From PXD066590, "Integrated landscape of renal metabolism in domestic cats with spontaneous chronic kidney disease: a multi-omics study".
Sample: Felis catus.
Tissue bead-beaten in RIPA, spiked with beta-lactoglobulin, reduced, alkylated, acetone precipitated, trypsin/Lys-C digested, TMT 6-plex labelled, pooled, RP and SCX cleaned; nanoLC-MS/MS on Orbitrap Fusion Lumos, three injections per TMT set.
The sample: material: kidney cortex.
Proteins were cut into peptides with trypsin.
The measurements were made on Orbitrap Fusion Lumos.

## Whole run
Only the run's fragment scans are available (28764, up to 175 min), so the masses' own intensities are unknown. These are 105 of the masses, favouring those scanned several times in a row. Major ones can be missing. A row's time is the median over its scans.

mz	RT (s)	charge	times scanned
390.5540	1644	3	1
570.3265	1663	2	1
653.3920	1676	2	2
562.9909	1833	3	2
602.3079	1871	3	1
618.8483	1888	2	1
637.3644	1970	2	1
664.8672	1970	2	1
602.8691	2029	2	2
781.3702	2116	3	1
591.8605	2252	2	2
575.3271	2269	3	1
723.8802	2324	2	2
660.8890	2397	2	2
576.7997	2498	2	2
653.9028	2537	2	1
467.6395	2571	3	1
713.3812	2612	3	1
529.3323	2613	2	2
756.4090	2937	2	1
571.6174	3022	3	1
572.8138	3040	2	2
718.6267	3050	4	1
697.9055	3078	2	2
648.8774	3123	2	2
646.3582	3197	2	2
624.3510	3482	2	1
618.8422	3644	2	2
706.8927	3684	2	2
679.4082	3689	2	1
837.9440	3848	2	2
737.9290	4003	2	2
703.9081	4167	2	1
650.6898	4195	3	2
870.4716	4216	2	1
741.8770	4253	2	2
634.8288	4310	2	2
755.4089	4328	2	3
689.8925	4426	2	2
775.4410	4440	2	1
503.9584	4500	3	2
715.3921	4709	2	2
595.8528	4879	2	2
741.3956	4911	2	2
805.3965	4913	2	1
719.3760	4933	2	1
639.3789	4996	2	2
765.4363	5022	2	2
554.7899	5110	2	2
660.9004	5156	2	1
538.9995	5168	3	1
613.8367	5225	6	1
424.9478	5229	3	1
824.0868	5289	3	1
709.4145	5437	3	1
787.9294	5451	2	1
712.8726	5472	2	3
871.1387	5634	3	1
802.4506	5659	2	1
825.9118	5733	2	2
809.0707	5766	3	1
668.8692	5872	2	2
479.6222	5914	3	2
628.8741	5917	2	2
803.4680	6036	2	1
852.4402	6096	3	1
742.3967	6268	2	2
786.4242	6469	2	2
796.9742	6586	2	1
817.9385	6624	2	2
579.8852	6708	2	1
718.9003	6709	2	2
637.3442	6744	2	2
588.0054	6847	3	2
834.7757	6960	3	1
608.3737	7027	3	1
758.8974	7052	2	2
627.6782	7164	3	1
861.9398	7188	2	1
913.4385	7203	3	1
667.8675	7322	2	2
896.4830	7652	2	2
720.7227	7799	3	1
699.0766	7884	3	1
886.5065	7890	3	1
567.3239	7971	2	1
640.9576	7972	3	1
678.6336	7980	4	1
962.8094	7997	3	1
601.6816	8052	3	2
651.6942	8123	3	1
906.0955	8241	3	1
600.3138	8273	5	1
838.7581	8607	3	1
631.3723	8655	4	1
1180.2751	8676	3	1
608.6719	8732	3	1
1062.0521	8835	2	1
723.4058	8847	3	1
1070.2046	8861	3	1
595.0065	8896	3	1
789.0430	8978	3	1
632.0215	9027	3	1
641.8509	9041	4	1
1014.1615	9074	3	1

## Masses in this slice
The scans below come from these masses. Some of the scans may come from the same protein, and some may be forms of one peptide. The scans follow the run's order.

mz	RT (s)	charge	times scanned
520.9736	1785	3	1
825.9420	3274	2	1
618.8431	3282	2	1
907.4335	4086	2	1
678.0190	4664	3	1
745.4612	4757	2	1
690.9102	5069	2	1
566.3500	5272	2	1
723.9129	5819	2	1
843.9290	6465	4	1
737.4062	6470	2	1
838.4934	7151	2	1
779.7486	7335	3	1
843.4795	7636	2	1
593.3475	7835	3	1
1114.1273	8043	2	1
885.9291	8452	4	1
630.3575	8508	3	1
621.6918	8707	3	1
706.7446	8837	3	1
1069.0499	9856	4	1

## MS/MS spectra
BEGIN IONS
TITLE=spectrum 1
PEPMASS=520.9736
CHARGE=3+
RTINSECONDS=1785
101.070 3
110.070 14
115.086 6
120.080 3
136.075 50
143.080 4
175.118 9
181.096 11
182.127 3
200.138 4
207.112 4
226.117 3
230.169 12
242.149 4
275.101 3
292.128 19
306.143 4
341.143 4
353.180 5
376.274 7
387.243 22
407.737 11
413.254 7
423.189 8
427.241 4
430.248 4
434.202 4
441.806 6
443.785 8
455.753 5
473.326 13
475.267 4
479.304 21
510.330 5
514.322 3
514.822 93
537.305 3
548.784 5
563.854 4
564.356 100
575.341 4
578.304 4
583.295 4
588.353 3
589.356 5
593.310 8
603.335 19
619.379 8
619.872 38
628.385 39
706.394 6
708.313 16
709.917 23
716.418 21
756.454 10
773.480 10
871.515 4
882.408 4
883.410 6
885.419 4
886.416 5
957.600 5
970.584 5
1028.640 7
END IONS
Candidate peptides:
  AAYQVAALPK(+229.16)GSR: very high, 99%
Assigned peaks: 564.356 -> y9^2+; 514.822 -> y8^2+; 136.075 -> imm. Y; 628.385 -> y10^2+; 619.872 -> y10-17^2+; 709.917 -> y11^2+; 387.243 -> y5^2+; 479.304 -> y7^2+; 292.128 -> internal YQ; 230.169 -> whole tag; 773.480 -> y5; 756.454 -> y5-17; 175.118 -> y1; 619.379 -> y10-18^2+; 443.785 -> y6^2+; 1028.640 -> y8; 115.086 -> a2; 957.600 -> y7; 242.149 -> internal VAA; 434.202 -> b4; 306.143 -> b3; 143.080 -> b2; 101.070 -> imm. Q

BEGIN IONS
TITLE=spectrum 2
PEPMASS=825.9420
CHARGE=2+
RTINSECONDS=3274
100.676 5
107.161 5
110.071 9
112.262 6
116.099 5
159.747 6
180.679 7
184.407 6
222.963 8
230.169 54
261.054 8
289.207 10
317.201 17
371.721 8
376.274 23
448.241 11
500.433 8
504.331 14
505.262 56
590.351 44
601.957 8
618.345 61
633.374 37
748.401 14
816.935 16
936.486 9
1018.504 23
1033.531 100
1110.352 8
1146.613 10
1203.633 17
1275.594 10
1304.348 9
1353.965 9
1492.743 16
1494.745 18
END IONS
Candidate peptides:
  (+229.16)-SMGLPTSDEQK(+229.16): very high, 99%
Assigned peaks: 1033.531 -> y7; 618.345 -> b4; 505.262 -> b3; 230.169 -> whole tag; 590.351 -> a4; 633.374 -> y3; 376.274 -> y1; 1018.504 -> b8; 1203.633 -> y9; 317.201 -> b1; 816.935 -> precursor-18^2+; 504.331 -> y2; 748.401 -> y4; 448.241 -> b2; 1146.613 -> y8; 289.207 -> a1; 1275.594 -> b10; 936.486 -> y6

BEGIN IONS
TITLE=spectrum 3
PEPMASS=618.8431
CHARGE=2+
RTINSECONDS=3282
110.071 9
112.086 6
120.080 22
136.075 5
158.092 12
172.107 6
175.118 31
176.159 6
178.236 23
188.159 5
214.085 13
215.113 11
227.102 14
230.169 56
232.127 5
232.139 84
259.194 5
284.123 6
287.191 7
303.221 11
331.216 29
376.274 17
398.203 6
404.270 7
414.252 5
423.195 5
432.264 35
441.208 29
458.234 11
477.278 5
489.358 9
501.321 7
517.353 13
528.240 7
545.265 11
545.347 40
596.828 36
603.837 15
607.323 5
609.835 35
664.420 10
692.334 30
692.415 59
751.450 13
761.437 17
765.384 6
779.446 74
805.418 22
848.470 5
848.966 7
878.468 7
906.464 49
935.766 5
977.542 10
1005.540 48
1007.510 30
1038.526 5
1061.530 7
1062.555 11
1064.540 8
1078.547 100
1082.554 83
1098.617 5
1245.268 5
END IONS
Candidate peptides:
  (+229.16)-TTIFSPEGR: very high, 99%
Assigned peaks: 232.139 -> y2; 779.446 -> b5; 692.415 -> b4; 230.169 -> whole tag; 906.464 -> y8; 1005.540 -> b7; 545.347 -> b3; 609.835 -> precursor-18^2+; 432.264 -> b2; 175.118 -> y1; 692.334 -> y6; 441.208 -> y4-17; 331.216 -> b1; 805.418 -> y7; 120.080 -> imm. F; 761.437 -> b5-18; 227.102 -> internal PE; 751.450 -> a5; 517.353 -> a3; 158.092 -> y1-17; 303.221 -> a1; 458.234 -> y4; 215.113 -> y2-17; 1062.555 -> b8; 545.265 -> y5; 977.542 -> a7; 664.420 -> a4; 528.240 -> y5-17; 404.270 -> a2; 112.086 -> imm. R-17; 284.123 -> internal PEG; 414.252 -> b2-18

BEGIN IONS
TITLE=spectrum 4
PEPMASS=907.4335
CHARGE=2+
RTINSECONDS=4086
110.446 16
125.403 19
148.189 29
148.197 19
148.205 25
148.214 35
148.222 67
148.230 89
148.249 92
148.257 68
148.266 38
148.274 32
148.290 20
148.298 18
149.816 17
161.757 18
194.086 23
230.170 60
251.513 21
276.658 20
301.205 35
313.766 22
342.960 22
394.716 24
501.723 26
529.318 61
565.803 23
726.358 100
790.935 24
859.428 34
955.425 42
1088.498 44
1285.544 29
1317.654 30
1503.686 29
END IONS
Candidate peptides:
  (+229.16)-ALDQSDNDMSAVYR: high, 90%
Assigned peaks: 726.358 -> y6; 529.318 -> b3; 230.170 -> whole tag; 1088.498 -> b8; 955.425 -> y8; 301.205 -> b1; 859.428 -> b6; 1285.544 -> y11

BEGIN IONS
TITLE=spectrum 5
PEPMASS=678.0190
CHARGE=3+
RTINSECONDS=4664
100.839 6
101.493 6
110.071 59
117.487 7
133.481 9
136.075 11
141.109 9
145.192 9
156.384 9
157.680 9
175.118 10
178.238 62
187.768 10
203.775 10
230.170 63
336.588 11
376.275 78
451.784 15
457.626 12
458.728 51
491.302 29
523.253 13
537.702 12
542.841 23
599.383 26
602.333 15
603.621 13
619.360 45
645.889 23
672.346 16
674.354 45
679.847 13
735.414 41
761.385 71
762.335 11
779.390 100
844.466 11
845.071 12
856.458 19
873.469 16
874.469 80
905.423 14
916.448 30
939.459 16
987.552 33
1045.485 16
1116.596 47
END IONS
Candidate peptides:
  (+229.16)-DITDSLIEHC(+57.02)QDK(+229.16): very high, 99%
Assigned peaks: 779.390 -> y4; 874.469 -> b6; 376.275 -> y1; 761.385 -> b5; 230.170 -> whole tag; 110.071 -> imm. H; 458.728 -> y5^2+; 1116.596 -> b8; 674.354 -> b4; 619.360 -> y3; 987.552 -> b7; 916.448 -> y5; 491.302 -> y2; 856.458 -> b6-18; 672.346 -> precursor-17^3+; 1045.485 -> y6; 602.333 -> y3-17; 679.847 -> y9^2+; 523.253 -> y6^2+

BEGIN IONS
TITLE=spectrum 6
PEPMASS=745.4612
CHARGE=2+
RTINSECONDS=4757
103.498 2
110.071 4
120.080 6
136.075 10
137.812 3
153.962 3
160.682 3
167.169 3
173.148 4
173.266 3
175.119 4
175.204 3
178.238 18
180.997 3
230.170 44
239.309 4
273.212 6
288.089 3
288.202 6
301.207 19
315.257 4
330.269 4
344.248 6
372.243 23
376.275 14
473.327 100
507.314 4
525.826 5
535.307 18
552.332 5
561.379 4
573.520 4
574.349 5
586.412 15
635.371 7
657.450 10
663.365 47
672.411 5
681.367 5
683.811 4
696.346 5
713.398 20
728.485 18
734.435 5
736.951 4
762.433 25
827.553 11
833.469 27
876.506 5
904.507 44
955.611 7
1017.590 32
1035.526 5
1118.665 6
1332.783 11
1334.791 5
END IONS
Candidate peptides:
  (+229.16)-AAYQVAALPK(+229.16): very high, 99%
Assigned peaks: 473.327 -> y2; 663.365 -> b4; 904.507 -> b7; 230.170 -> whole tag; 1017.590 -> b8; 833.469 -> b6; 762.433 -> b5; 372.243 -> b2; 301.207 -> b1; 728.485 -> y5; 535.307 -> b3; 586.412 -> y3; 376.275 -> y1; 827.553 -> y6; 657.450 -> y4; 136.075 -> imm. Y; 635.371 -> a4; 955.611 -> y7; 344.248 -> a2; 1118.665 -> y8; 273.212 -> a1; 876.506 -> a7; 734.435 -> a5; 507.314 -> a3; 736.951 -> precursor-17^2+

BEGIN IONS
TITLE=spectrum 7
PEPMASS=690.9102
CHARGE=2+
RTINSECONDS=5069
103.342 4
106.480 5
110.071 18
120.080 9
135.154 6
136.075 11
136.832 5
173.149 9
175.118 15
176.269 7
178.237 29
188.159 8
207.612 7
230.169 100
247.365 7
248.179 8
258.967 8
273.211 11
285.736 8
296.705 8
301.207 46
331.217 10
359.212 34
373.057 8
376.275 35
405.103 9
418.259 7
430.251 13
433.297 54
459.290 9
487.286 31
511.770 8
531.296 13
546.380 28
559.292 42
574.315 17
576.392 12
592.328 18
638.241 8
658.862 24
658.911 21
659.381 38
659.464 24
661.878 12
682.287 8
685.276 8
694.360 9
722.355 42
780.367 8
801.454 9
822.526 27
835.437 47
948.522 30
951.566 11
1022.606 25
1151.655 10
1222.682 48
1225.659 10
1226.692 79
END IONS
Candidate peptides:
  (+229.16)-EAEYLIGK(+229.16): very high, 99%
Assigned peaks: 230.169 -> whole tag; 433.297 -> y2; 835.437 -> b5; 722.355 -> b4; 559.292 -> b3; 376.275 -> y1; 359.212 -> b1; 948.522 -> b6; 546.380 -> y3; 822.526 -> y5; 1022.606 -> y7; 659.464 -> y4; 531.296 -> a3; 430.251 -> b2; 136.075 -> imm. Y; 951.566 -> y6; 331.217 -> a1; 694.360 -> a4

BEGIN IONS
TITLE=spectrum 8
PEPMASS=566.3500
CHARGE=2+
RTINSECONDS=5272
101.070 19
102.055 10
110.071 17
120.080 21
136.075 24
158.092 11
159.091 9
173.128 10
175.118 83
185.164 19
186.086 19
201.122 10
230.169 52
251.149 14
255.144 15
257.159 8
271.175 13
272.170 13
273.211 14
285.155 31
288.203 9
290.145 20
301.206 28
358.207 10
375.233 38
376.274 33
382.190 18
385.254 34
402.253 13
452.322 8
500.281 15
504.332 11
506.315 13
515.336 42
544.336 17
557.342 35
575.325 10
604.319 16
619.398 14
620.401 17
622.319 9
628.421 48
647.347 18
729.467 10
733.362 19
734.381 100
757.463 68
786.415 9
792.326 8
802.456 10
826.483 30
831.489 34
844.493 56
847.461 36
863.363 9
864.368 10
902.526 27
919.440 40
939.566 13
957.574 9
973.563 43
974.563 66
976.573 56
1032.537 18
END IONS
Candidate peptides:
  (+229.16)-ATLLESIR: very high, 99%
Assigned peaks: 175.118 -> y1; 757.463 -> b5; 844.493 -> b6; 230.169 -> whole tag; 628.421 -> b4; 515.336 -> b3; 375.233 -> y3; 557.342 -> precursor-18^2+; 831.489 -> y7; 826.483 -> b6-18; 301.206 -> b1; 273.211 -> a1; 939.566 -> b7-18; 402.253 -> b2; 271.175 -> y2-17; 158.092 -> y1-17; 358.207 -> y3-17; 729.467 -> a5; 102.055 -> imm. E; 957.574 -> b7; 288.203 -> y2

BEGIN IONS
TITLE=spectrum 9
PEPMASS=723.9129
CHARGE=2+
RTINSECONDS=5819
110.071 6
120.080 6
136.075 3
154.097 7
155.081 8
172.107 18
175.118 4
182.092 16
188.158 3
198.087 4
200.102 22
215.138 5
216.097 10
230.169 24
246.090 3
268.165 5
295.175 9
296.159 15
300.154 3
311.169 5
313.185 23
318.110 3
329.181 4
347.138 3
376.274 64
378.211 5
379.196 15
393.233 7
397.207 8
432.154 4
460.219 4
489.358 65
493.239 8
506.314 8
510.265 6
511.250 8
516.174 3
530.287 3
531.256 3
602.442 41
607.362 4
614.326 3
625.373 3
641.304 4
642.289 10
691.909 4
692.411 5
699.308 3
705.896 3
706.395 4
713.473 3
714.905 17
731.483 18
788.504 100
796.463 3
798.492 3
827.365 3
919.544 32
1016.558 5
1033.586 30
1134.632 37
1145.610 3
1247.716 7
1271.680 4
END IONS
Candidate peptides:
  QALTNMGEILK(+229.16): very high, 99%
Assigned peaks: 788.504 -> y5; 489.358 -> y2; 376.274 -> y1; 602.442 -> y3; 1134.632 -> y8; 919.544 -> y6; 1033.586 -> y7; 230.169 -> whole tag; 313.185 -> b3; 200.102 -> b2; 731.483 -> y4; 172.107 -> a2; 714.905 -> precursor-18^2+; 182.092 -> b2-18; 296.159 -> b3-17; 642.289 -> b6-17; 216.097 -> internal TN; 295.175 -> b3-18; 397.207 -> b4-17; 511.250 -> b5-17; 1247.716 -> y9; 510.265 -> b5-18; 311.169 -> internal LTN-18; 215.138 -> internal LT; 1016.558 -> y7-17; 329.181 -> internal LTN; 641.304 -> b6-18; 198.087 -> internal TN-18; 432.154 -> internal NMGE; 460.219 -> internal LTNM; 347.138 -> internal TNM; 246.090 -> internal NM; 318.110 -> internal MGE; 713.473 -> y4-18; 827.365 -> b8-18; 300.154 -> internal GEI; 699.308 -> b7-17

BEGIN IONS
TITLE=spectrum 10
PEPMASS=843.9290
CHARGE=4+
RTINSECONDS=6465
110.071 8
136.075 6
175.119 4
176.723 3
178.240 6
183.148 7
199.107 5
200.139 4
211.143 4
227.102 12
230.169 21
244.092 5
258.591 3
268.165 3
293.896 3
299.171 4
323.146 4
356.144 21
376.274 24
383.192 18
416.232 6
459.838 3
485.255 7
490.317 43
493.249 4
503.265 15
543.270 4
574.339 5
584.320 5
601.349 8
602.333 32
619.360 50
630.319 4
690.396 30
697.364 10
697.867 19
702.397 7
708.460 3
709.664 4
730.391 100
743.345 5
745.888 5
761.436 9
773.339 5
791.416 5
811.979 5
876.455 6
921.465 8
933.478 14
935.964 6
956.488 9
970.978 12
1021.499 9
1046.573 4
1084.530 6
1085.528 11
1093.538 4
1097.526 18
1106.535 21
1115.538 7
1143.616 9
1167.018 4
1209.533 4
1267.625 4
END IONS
Candidate peptides:
  (+229.16)-DASVQPEEISYVNAHATSTPLGDAAENK(+229.16): very high, 99%
Assigned peaks: 730.391 -> b5; 619.360 -> y3; 490.317 -> y2; 602.333 -> b4; 690.396 -> y4; 376.274 -> y1; 1106.535 -> b19-18^2+; 356.144 -> internal PEE; 230.169 -> whole tag; 383.192 -> internal PLGD; 503.265 -> b3; 933.478 -> y7; 227.102 -> internal PE; 970.978 -> b16^2+; 1085.528 -> b8; 761.436 -> y5; 1021.499 -> b17^2+; 1143.616 -> y9; 956.488 -> b7; 601.349 -> y3-18; 110.071 -> imm. H; 1115.538 -> b19^2+; 702.397 -> a5; 183.148 -> internal PL-28; 485.255 -> b3-18; 136.075 -> imm. Y; 416.232 -> b2; 876.455 -> y6; 199.107 -> internal TP; 584.320 -> b4-18; 574.339 -> a4; 244.092 -> internal EN; 1267.625 -> b10-18; 323.146 -> internal NAH; 211.143 -> internal PL; 1046.573 -> y8; 268.165 -> internal PLG

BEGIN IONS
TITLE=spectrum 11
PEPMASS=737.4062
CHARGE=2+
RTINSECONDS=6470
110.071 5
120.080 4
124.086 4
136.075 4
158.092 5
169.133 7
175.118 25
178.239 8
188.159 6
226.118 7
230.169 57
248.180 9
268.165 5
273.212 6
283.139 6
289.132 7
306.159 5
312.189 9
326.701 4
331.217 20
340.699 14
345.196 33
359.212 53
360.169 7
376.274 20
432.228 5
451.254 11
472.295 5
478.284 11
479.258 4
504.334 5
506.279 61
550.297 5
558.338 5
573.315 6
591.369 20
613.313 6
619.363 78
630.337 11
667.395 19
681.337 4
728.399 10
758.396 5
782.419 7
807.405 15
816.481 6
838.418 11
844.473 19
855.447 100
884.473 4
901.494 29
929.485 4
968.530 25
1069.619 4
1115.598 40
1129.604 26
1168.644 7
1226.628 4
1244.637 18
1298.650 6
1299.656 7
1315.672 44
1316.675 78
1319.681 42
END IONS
Candidate peptides:
  (+229.16)-EFLPQGPVAMR: very high, 99%
Assigned peaks: 855.447 -> y8; 619.363 -> b3; 506.279 -> b2; 230.169 -> whole tag; 359.212 -> b1; 1115.598 -> y10; 901.494 -> b6; 968.530 -> y9; 175.118 -> y1; 331.217 -> a1; 591.369 -> a3; 844.473 -> b5; 838.418 -> y8-17; 630.337 -> y6; 478.284 -> a2; 728.399 -> precursor-18^2+; 360.169 -> y3-17; 289.132 -> y2-17; 226.118 -> internal PQ; 1168.644 -> b9; 613.313 -> y6-17; 573.315 -> y5; 283.139 -> internal PQG; 816.481 -> a5; 268.165 -> internal PVA; 758.396 -> y7; 550.297 -> internal PQGPVA; 158.092 -> y1-17; 306.159 -> y2; 884.473 -> b6-17; 120.080 -> imm. F; 479.258 -> internal PQGPV

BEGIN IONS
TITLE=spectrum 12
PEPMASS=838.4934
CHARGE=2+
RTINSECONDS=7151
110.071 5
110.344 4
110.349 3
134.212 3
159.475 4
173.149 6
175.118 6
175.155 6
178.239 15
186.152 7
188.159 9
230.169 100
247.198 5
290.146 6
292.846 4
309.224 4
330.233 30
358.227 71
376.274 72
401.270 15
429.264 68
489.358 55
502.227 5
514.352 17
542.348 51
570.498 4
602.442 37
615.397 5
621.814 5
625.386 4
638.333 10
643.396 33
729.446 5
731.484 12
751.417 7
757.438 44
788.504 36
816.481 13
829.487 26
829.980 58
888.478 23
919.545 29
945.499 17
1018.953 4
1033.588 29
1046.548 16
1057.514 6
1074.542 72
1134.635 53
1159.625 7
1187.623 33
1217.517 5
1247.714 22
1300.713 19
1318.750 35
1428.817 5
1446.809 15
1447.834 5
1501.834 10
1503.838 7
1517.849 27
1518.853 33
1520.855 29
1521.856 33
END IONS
Against scan 9, the neutral mass is about 229.16 Da heavier. Shared peaks include scan 9's y2, y3, y4, y5, y6, y7, y8 and y9. Shifted by that mass: that scan's b2 to 429.264, b3 to 542.348.
Candidate peptides:
  (+229.16)-QALTNMGEILK(+229.16): very high, 99%
Assigned peaks: 230.169 -> whole tag; 1074.542 -> b8; 376.274 -> y1; 358.227 -> b1; 429.264 -> b2; 829.980 -> precursor-17^2+; 489.358 -> y2; 1134.635 -> y8; 542.348 -> b3; 757.438 -> b5; 602.442 -> y3; 788.504 -> y5; 1318.750 -> y10; 643.396 -> b4; 1187.623 -> b9; 330.233 -> a1; 1033.588 -> y7; 919.545 -> y6; 829.487 -> precursor-18^2+; 888.478 -> b6; 1247.714 -> y9; 1300.713 -> b10; 945.499 -> b7; 514.352 -> a3; 1046.548 -> a8; 401.270 -> a2; 731.484 -> y4; 1159.625 -> a9; 1057.514 -> b8-17; 729.446 -> a5; 615.397 -> a4; 625.386 -> b4-18

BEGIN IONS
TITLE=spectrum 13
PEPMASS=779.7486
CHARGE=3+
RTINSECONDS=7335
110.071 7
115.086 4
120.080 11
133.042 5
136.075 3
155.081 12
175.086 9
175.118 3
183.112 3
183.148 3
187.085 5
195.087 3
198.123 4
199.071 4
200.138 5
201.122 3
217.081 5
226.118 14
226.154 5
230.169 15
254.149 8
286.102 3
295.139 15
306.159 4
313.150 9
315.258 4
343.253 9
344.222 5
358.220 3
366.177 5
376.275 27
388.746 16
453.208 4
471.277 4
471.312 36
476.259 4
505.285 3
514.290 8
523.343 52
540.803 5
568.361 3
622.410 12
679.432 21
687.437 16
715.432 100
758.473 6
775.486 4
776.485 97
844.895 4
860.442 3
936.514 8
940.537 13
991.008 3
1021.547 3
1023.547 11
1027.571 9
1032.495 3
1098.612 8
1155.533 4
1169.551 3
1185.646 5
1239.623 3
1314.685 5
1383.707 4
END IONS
Candidate peptides:
  (+229.16)-IQPFPQSASESC(+57.02)PGVFK(+229.16): very high, 99%
Assigned peaks: 715.432 -> b4; 776.485 -> y5; 523.343 -> y2; 471.312 -> b2; 376.275 -> y1; 679.432 -> y4; 687.437 -> a4; 388.746 -> y5^2+; 230.169 -> whole tag; 295.139 -> internal PQS-18; 226.118 -> internal QP; 940.537 -> b6; 155.081 -> internal PG; 622.410 -> y3; 1023.547 -> y7; 120.080 -> imm. F; 343.253 -> b1; 1027.571 -> b7; 313.150 -> internal PQS; 254.149 -> internal PGV; 936.514 -> y6; 1098.612 -> b8; 1314.685 -> b10; 133.042 -> imm. C(cam); 217.081 -> internal SE; 1185.646 -> b9; 198.123 -> internal QP-28; 199.071 -> internal SE-18; 1383.707 -> b11-18; 315.258 -> a1; 568.361 -> b3; 1239.623 -> y9

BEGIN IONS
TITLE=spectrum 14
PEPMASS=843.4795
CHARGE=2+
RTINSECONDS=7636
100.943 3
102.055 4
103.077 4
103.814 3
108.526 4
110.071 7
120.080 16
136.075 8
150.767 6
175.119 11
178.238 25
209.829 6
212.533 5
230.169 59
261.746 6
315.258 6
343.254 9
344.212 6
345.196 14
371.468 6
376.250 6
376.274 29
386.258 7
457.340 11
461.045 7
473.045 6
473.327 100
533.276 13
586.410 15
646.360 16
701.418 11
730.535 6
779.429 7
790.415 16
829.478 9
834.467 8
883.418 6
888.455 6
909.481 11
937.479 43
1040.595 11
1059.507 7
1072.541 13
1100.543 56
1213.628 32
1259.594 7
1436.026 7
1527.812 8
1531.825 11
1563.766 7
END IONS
Candidate peptides:
  (+229.16)-DTSLSGFYIPK(+229.16): very high, 99%
Assigned peaks: 473.327 -> y2; 230.169 -> whole tag; 1100.543 -> b8; 937.479 -> b7; 1213.628 -> b9; 376.274 -> y1; 790.415 -> b6; 120.080 -> imm. F; 646.360 -> b4; 586.410 -> y3; 345.196 -> b1; 1072.541 -> a8; 533.276 -> b3; 909.481 -> a7; 1040.595 -> y7; 136.075 -> imm. Y; 834.467 -> precursor-18^2+

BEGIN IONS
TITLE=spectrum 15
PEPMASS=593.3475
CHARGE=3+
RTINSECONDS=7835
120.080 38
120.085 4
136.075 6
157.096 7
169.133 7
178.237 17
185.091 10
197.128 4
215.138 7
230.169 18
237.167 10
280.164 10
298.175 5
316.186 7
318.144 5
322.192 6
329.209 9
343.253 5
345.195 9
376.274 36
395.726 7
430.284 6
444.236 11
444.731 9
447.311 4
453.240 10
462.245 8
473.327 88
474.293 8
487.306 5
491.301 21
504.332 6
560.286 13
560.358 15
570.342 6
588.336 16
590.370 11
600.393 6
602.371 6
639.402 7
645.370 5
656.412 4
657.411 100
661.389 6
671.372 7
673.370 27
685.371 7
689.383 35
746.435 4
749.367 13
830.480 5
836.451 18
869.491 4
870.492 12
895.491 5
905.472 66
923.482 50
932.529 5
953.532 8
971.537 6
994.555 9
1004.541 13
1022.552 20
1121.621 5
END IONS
Candidate peptides:
  (+229.16)-IMNTFSVVPSPK(+229.16): very high, 99%
Assigned peaks: 657.411 -> y4; 473.327 -> y2; 905.472 -> b6-18; 923.482 -> b6; 120.080 -> imm. F; 376.274 -> y1; 689.383 -> b4; 1022.552 -> b7; 836.451 -> b5; 230.169 -> whole tag; 588.336 -> b3; 560.358 -> y3; 1004.541 -> b7-18; 237.167 -> y2^2+; 185.091 -> internal PS; 994.555 -> a7; 329.209 -> y4^2+; 474.293 -> b2; 169.133 -> internal VP-28; 639.402 -> y4-18; 157.096 -> internal PS-28; 671.372 -> b4-18; 661.389 -> a4; 1121.621 -> b8; 895.491 -> a6; 343.253 -> b1; 197.128 -> internal VP

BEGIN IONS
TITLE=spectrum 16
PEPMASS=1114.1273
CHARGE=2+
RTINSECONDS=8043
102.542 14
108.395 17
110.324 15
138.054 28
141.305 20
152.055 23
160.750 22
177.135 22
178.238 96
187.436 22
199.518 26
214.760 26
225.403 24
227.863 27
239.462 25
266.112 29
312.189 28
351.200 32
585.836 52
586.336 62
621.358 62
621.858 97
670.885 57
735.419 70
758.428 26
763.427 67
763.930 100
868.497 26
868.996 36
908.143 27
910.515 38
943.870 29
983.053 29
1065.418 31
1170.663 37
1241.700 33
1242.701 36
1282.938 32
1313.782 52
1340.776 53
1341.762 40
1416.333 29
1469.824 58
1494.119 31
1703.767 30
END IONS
Candidate peptides:
  (+229.16)-GSRVEIEAVAVQGPLTTASL: high, 90%
Assigned peaks: 763.930 -> b13^2+ isotope; 763.427 -> b13^2+; 621.358 -> b10^2+; 1469.824 -> y15; 670.885 -> b11^2+; 1340.776 -> b11; 910.515 -> b16-17^2+; 1170.663 -> b9; 868.996 -> b15^2+ isotope; 1242.701 -> b10 isotope; 1241.700 -> b10; 312.189 -> internal PLT; 868.497 -> b15^2+; 758.428 -> b5

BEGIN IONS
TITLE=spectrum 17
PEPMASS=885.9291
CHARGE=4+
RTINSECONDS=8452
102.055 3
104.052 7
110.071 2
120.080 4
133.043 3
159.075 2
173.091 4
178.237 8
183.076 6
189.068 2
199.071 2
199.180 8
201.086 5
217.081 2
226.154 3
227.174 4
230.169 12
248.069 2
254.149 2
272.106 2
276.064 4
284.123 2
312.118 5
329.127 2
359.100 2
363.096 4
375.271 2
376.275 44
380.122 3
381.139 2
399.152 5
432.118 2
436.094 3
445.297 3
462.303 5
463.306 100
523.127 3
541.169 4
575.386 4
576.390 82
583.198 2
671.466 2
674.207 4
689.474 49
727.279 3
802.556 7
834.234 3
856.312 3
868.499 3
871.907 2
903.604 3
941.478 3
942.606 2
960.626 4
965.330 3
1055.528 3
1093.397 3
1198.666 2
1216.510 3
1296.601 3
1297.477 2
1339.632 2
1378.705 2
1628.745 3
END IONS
Candidate peptides:
  EAESC(+57.02)DC(+57.02)LQGFQLTHSLGGGTGSGMGTLLISK(+229.16): high, 90%
Assigned peaks: 463.306 -> y2; 576.390 -> y3; 689.474 -> y4; 376.275 -> y1; 230.169 -> whole tag; 199.180 -> internal LL-28; 802.556 -> y5; 104.052 -> imm. M; 183.076 -> b2-18; 312.118 -> b3-18; 201.086 -> b2; 399.152 -> b4-18; 120.080 -> imm. F; 276.064 -> internal C(+57.02)D; 960.626 -> y7; 173.091 -> a2; 363.096 -> internal SC(+57.02)D; 674.207 -> b6-18; 227.174 -> internal LL; 445.297 -> y2-18; 102.055 -> a1; 1093.397 -> b9; 834.234 -> b7-18; 1216.510 -> b24-18^2+; 133.043 -> imm. C(cam); 965.330 -> b8; 436.094 -> internal C(+57.02)DC(+57.02); 903.604 -> y6; 523.127 -> internal SC(+57.02)DC(+57.02); 189.068 -> internal GM; 217.081 -> internal ES; 248.069 -> internal SC(+57.02); 110.071 -> imm. H; 1297.477 -> b11; 671.466 -> y4-18; 199.071 -> internal ES-18; 159.075 -> internal GT

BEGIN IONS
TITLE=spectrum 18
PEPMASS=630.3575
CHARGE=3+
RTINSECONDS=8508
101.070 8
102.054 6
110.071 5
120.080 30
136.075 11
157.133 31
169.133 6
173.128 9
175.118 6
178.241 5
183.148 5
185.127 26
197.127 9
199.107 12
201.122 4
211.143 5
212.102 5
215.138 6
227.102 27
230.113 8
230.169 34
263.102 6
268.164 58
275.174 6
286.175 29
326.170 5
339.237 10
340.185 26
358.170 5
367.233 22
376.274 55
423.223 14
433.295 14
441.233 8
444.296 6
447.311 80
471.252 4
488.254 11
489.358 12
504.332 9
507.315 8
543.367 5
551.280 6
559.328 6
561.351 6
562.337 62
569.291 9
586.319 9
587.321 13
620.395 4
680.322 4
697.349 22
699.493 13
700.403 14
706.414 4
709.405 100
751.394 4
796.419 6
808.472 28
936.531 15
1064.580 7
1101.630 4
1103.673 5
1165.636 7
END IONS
Candidate peptides:
  ALTVPELTQQVFDAK(+229.16): very high, 99%
Assigned peaks: 709.405 -> y4; 447.311 -> y2; 562.337 -> y3; 268.164 -> b3-18; 376.274 -> y1; 230.169 -> whole tag; 157.133 -> a2; 120.080 -> imm. F; 286.175 -> b3; 808.472 -> y5; 227.102 -> internal PE; 340.185 -> internal PEL; 185.127 -> b2; 367.233 -> b4-18; 697.349 -> internal PELTQQ; 936.531 -> y6; 199.107 -> internal PE-28; 197.127 -> internal VP; 569.291 -> internal PELTQ; 173.128 -> internal TV-28; 441.233 -> internal PELT; 101.070 -> imm. Q; 230.113 -> internal TQ; 1165.636 -> y8; 1064.580 -> y7; 215.138 -> internal LT; 169.133 -> internal VP-28; 102.054 -> imm. E; 263.102 -> internal FD; 212.102 -> internal TQ-18; 358.170 -> internal TQQ; 326.170 -> internal VPE; 706.414 -> b7-18; 201.122 -> internal TV; 471.252 -> internal LTQQ

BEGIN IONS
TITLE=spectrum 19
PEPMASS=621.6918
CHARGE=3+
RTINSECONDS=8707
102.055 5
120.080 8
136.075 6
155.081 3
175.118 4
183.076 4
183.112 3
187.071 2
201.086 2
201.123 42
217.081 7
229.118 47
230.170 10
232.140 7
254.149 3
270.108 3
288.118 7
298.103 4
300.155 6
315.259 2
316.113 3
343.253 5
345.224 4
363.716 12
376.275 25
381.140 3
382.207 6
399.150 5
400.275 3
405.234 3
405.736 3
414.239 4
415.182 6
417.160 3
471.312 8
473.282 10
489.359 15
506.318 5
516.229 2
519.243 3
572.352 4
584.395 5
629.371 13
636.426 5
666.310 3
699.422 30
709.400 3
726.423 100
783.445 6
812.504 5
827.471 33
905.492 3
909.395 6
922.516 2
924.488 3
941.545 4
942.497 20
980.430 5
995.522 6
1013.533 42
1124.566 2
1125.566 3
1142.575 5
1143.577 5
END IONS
Candidate peptides:
  (+229.16)-GLALDLEDGNFIK(+229.16): very high, 98%
Assigned peaks: 699.422 -> b5; 376.275 -> y1; 489.359 -> y2; 230.170 -> whole tag; 471.312 -> b3; 120.080 -> imm. F; 812.504 -> b6; 584.395 -> b4; 636.426 -> y3; 102.055 -> imm. E; 941.545 -> b7; 905.492 -> y6-17; 400.275 -> b2; 922.516 -> y6

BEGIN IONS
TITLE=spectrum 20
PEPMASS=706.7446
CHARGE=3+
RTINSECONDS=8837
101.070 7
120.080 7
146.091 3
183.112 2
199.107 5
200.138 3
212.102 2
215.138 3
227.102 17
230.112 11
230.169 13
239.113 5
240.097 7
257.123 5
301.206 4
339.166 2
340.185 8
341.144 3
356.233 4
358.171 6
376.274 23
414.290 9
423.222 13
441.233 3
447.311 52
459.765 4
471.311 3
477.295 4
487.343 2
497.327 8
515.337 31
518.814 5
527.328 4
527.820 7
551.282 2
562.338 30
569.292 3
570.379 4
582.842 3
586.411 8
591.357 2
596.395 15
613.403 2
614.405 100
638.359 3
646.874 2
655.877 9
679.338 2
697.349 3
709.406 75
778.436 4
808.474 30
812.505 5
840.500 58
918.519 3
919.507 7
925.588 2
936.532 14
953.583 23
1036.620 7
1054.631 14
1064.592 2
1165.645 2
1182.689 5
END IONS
Relative to scan 18, this peptide measures about 229.16 Da heavier. The peaks in common include scan 18's y1, y2, y3, y4, y5, y6, y7 and y8. Moved by the same mass: that scan's b2 to 414.290, b3 to 515.337.
Candidate peptides:
  (+229.16)-ALTVPELTQQVFDAK(+229.16): very high, 99%
Assigned peaks: 614.405 -> b4; 709.406 -> y4; 840.500 -> b6; 447.311 -> y2; 515.337 -> b3; 562.338 -> y3; 808.474 -> y5; 376.274 -> y1; 953.583 -> b7; 227.102 -> internal PE; 596.395 -> b4-18; 1054.631 -> b8; 936.532 -> y6; 230.169 -> whole tag; 230.112 -> internal TQ; 414.290 -> b2; 586.411 -> a4; 497.327 -> b3-18; 340.185 -> internal PEL; 101.070 -> imm. Q; 919.507 -> y6-17; 1036.620 -> b8-18; 120.080 -> imm. F; 358.171 -> internal TQQ; 199.107 -> internal PE-28; 812.505 -> a6; 257.123 -> internal QQ; 1182.689 -> b9; 301.206 -> b1; 459.765 -> y6-18^2+; 441.233 -> internal PELT; 215.138 -> internal LT; 569.292 -> internal PELTQ; 918.519 -> y6-18; 697.349 -> internal PELTQQ; 1165.645 -> y8; 925.588 -> a7; 212.102 -> internal TQ-18; 487.343 -> a3; 1064.592 -> y7

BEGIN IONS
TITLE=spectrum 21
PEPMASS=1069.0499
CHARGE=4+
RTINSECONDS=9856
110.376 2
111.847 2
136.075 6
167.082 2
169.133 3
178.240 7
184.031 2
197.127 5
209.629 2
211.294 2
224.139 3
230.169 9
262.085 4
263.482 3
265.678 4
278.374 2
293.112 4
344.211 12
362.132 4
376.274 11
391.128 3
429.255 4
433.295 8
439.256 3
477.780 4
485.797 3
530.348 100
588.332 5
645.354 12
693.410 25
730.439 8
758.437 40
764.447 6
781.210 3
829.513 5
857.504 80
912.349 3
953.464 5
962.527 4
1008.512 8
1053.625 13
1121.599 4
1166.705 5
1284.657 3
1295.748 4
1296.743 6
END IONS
Candidate peptides:
  (+229.16)-NPFGLVPVLENSQGQLIYESAITC(+57.02)EYLDEAYPGK(+229.16): high, 90%
Assigned peaks: 530.348 -> y3; 857.504 -> b6; 758.437 -> b5; 693.410 -> y4; 1053.625 -> b8; 645.354 -> b4; 344.211 -> b1; 376.274 -> y1; 230.169 -> whole tag; 1008.512 -> y7; 433.295 -> y2; 730.439 -> a5; 136.075 -> imm. Y; 1296.743 -> b10 isotope; 764.447 -> y5; 1166.705 -> b9; 829.513 -> a6; 588.332 -> b3; 197.127 -> internal VP; 1295.748 -> b10; 293.112 -> internal YE; 265.678 -> y3^2+; 262.085 -> internal TC(+57.02); 1121.599 -> y8; 1284.657 -> y9; 391.128 -> internal TC(+57.02)E; 439.256 -> internal PVLE; 169.133 -> internal VP-28

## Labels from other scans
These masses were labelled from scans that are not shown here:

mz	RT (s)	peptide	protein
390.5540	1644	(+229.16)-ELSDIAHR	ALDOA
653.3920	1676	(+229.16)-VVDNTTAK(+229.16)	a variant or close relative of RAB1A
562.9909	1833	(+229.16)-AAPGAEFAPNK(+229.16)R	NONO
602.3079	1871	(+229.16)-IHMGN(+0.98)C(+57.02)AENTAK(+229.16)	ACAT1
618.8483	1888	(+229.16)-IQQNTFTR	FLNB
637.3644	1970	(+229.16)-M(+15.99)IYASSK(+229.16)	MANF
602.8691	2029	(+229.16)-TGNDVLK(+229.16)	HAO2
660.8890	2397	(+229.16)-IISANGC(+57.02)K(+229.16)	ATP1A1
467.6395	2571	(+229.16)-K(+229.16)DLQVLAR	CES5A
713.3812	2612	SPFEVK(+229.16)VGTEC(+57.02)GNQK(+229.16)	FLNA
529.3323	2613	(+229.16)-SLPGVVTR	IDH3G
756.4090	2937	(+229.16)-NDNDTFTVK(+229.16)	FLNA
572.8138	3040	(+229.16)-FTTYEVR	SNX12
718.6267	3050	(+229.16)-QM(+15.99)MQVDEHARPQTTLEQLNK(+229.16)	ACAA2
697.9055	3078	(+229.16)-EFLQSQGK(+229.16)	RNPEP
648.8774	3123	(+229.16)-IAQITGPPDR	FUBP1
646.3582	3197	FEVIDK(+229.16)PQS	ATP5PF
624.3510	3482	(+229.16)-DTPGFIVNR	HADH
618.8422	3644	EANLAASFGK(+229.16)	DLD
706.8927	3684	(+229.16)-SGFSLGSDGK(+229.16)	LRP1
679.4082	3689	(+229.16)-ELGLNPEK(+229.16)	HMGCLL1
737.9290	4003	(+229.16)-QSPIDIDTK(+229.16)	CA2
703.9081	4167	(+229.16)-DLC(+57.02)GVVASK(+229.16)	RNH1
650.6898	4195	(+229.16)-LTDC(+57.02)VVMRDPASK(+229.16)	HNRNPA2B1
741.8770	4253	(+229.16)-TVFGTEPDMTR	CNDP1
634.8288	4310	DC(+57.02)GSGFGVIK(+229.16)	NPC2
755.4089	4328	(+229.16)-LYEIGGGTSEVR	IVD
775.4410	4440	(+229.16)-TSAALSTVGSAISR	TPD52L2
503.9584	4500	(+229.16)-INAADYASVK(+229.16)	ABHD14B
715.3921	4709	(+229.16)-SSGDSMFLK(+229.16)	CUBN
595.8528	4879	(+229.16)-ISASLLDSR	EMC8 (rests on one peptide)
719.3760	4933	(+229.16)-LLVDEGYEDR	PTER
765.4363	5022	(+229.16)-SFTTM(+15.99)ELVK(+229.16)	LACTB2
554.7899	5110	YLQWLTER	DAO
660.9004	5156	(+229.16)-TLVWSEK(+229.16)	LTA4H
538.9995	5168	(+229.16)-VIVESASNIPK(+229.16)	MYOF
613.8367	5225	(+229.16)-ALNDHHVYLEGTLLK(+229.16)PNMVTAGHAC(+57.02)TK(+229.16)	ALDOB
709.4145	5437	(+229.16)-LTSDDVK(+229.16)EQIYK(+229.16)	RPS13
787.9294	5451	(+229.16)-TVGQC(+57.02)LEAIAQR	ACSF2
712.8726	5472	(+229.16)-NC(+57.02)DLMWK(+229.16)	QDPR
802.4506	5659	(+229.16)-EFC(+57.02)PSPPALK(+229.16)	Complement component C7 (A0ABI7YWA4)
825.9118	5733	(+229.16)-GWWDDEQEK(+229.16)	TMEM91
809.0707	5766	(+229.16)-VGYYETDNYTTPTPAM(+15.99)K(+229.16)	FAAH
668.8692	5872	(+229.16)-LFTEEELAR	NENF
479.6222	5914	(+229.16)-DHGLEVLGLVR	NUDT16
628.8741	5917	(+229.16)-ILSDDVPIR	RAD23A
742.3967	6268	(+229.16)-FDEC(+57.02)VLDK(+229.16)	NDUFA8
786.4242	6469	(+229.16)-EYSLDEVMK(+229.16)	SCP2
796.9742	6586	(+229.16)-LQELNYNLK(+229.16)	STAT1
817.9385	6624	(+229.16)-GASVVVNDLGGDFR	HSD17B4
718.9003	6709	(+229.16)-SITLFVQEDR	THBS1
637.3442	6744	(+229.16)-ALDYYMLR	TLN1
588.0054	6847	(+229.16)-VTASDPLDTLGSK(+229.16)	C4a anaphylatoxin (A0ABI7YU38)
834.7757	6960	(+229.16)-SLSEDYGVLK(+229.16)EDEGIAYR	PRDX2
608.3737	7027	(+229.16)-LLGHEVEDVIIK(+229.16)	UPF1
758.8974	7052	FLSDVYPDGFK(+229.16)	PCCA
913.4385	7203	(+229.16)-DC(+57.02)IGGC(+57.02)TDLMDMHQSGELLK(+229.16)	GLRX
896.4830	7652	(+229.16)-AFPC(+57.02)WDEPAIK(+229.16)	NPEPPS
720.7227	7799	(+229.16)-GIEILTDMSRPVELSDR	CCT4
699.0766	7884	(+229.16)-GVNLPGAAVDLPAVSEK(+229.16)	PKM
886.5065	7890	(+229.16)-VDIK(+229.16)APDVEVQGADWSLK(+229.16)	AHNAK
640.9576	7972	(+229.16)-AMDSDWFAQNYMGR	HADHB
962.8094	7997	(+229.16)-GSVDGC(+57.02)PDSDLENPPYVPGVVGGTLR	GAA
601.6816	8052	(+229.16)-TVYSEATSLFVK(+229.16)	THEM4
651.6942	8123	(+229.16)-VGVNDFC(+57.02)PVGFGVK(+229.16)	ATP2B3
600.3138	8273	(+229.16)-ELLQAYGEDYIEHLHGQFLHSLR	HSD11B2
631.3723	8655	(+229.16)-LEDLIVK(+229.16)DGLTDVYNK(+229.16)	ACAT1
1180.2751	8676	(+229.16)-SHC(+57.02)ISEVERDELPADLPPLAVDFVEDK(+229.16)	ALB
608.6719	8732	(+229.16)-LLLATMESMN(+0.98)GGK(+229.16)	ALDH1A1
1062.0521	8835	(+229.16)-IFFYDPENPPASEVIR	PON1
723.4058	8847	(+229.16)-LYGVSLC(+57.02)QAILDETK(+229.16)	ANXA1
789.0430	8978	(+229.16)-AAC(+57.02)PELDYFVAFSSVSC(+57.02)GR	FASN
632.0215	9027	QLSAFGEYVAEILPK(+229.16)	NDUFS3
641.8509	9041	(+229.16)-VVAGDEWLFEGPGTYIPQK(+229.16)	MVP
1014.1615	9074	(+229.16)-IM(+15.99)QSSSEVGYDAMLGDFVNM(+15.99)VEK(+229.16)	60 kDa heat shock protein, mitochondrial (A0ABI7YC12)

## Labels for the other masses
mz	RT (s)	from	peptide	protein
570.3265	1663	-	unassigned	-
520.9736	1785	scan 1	AAYQVAALPK(+229.16)GSR	2-iminobutanoate/2-iminopropanoate deaminase (A0ABI7YKF6)
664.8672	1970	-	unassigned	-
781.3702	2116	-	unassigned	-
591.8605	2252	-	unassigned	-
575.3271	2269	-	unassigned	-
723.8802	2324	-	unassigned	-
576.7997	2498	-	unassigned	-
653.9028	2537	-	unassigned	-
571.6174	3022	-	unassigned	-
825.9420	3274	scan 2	(+229.16)-SMGLPTSDEQK(+229.16)	NUDC
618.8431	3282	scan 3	(+229.16)-TTIFSPEGR	PSMA4
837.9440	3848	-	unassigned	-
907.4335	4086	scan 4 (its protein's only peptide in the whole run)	(+229.16)-ALDQSDNDMSAVYR	GLYR1 (rests on one peptide)
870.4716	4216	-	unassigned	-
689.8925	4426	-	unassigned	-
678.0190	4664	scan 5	(+229.16)-DITDSLIEHC(+57.02)QDK(+229.16)	CYP1A1
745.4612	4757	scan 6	(+229.16)-AAYQVAALPK(+229.16)	2-iminobutanoate/2-iminopropanoate deaminase (A0ABI7YKF6)
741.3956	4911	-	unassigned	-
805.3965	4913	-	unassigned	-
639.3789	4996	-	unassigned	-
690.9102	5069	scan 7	(+229.16)-EAEYLIGK(+229.16)	CYP1A1
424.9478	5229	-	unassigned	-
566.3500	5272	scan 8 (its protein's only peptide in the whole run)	(+229.16)-ATLLESIR	WASHC1 (rests on one peptide)
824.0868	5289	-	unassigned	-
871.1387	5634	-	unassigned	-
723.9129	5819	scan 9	QALTNMGEILK(+229.16)	2-iminobutanoate/2-iminopropanoate deaminase (A0ABI7YKF6)
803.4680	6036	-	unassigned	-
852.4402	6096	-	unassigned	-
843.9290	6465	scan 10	(+229.16)-DASVQPEEISYVNAHATSTPLGDAAENK(+229.16)	OXSM
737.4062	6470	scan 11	(+229.16)-EFLPQGPVAMR	AUH
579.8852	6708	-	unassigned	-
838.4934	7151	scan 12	(+229.16)-QALTNMGEILK(+229.16)	2-iminobutanoate/2-iminopropanoate deaminase (A0ABI7YKF6)
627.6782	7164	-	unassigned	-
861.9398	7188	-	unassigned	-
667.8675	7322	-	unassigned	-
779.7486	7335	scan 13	(+229.16)-IQPFPQSASESC(+57.02)PGVFK(+229.16)	HRG
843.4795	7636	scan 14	(+229.16)-DTSLSGFYIPK(+229.16)	CYP1A1
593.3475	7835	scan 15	(+229.16)-IMNTFSVVPSPK(+229.16)	TUBB4B
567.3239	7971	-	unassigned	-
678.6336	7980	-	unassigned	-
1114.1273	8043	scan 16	(+229.16)-GSRVEIEAVAVQGPLTTASL	2-iminobutanoate/2-iminopropanoate deaminase (A0ABI7YKF6)
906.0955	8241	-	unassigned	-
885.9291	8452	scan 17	EAESC(+57.02)DC(+57.02)LQGFQLTHSLGGGTGSGMGTLLISK(+229.16)	TUBB4B
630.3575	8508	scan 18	ALTVPELTQQVFDAK(+229.16)	a variant or close relative of TUBB4B
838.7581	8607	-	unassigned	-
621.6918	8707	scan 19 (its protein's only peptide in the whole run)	(+229.16)-GLALDLEDGNFIK(+229.16)	NT5DC1 (rests on one peptide)
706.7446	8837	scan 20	(+229.16)-ALTVPELTQQVFDAK(+229.16)	a variant or close relative of TUBB4B
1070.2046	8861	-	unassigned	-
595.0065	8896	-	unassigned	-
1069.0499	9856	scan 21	(+229.16)-NPFGLVPVLENSQGQLIYESAITC(+57.02)EYLDEAYPGK(+229.16)	GSTO1

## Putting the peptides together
- Scans 1, 6, 9, 12 and 16: 4 peptides of 2-iminobutanoate/2-iminopropanoate deaminase (A0ABI7YKF6). These scans cover residues 221-231 and 272-301 of its 301 residues.
- Scans 5, 7 and 14: 3 peptides of Cytochrome P450 1A1 (CYP1A1, Q5KQT7). These scans cover residues 171-178, 285-297 and 398-408 of its 517 residues.
- Scans 15, 17, 18 and 20: 3 peptides of Tubulin beta chain (TUBB4B, A0ABI8AL25) or of its close relatives.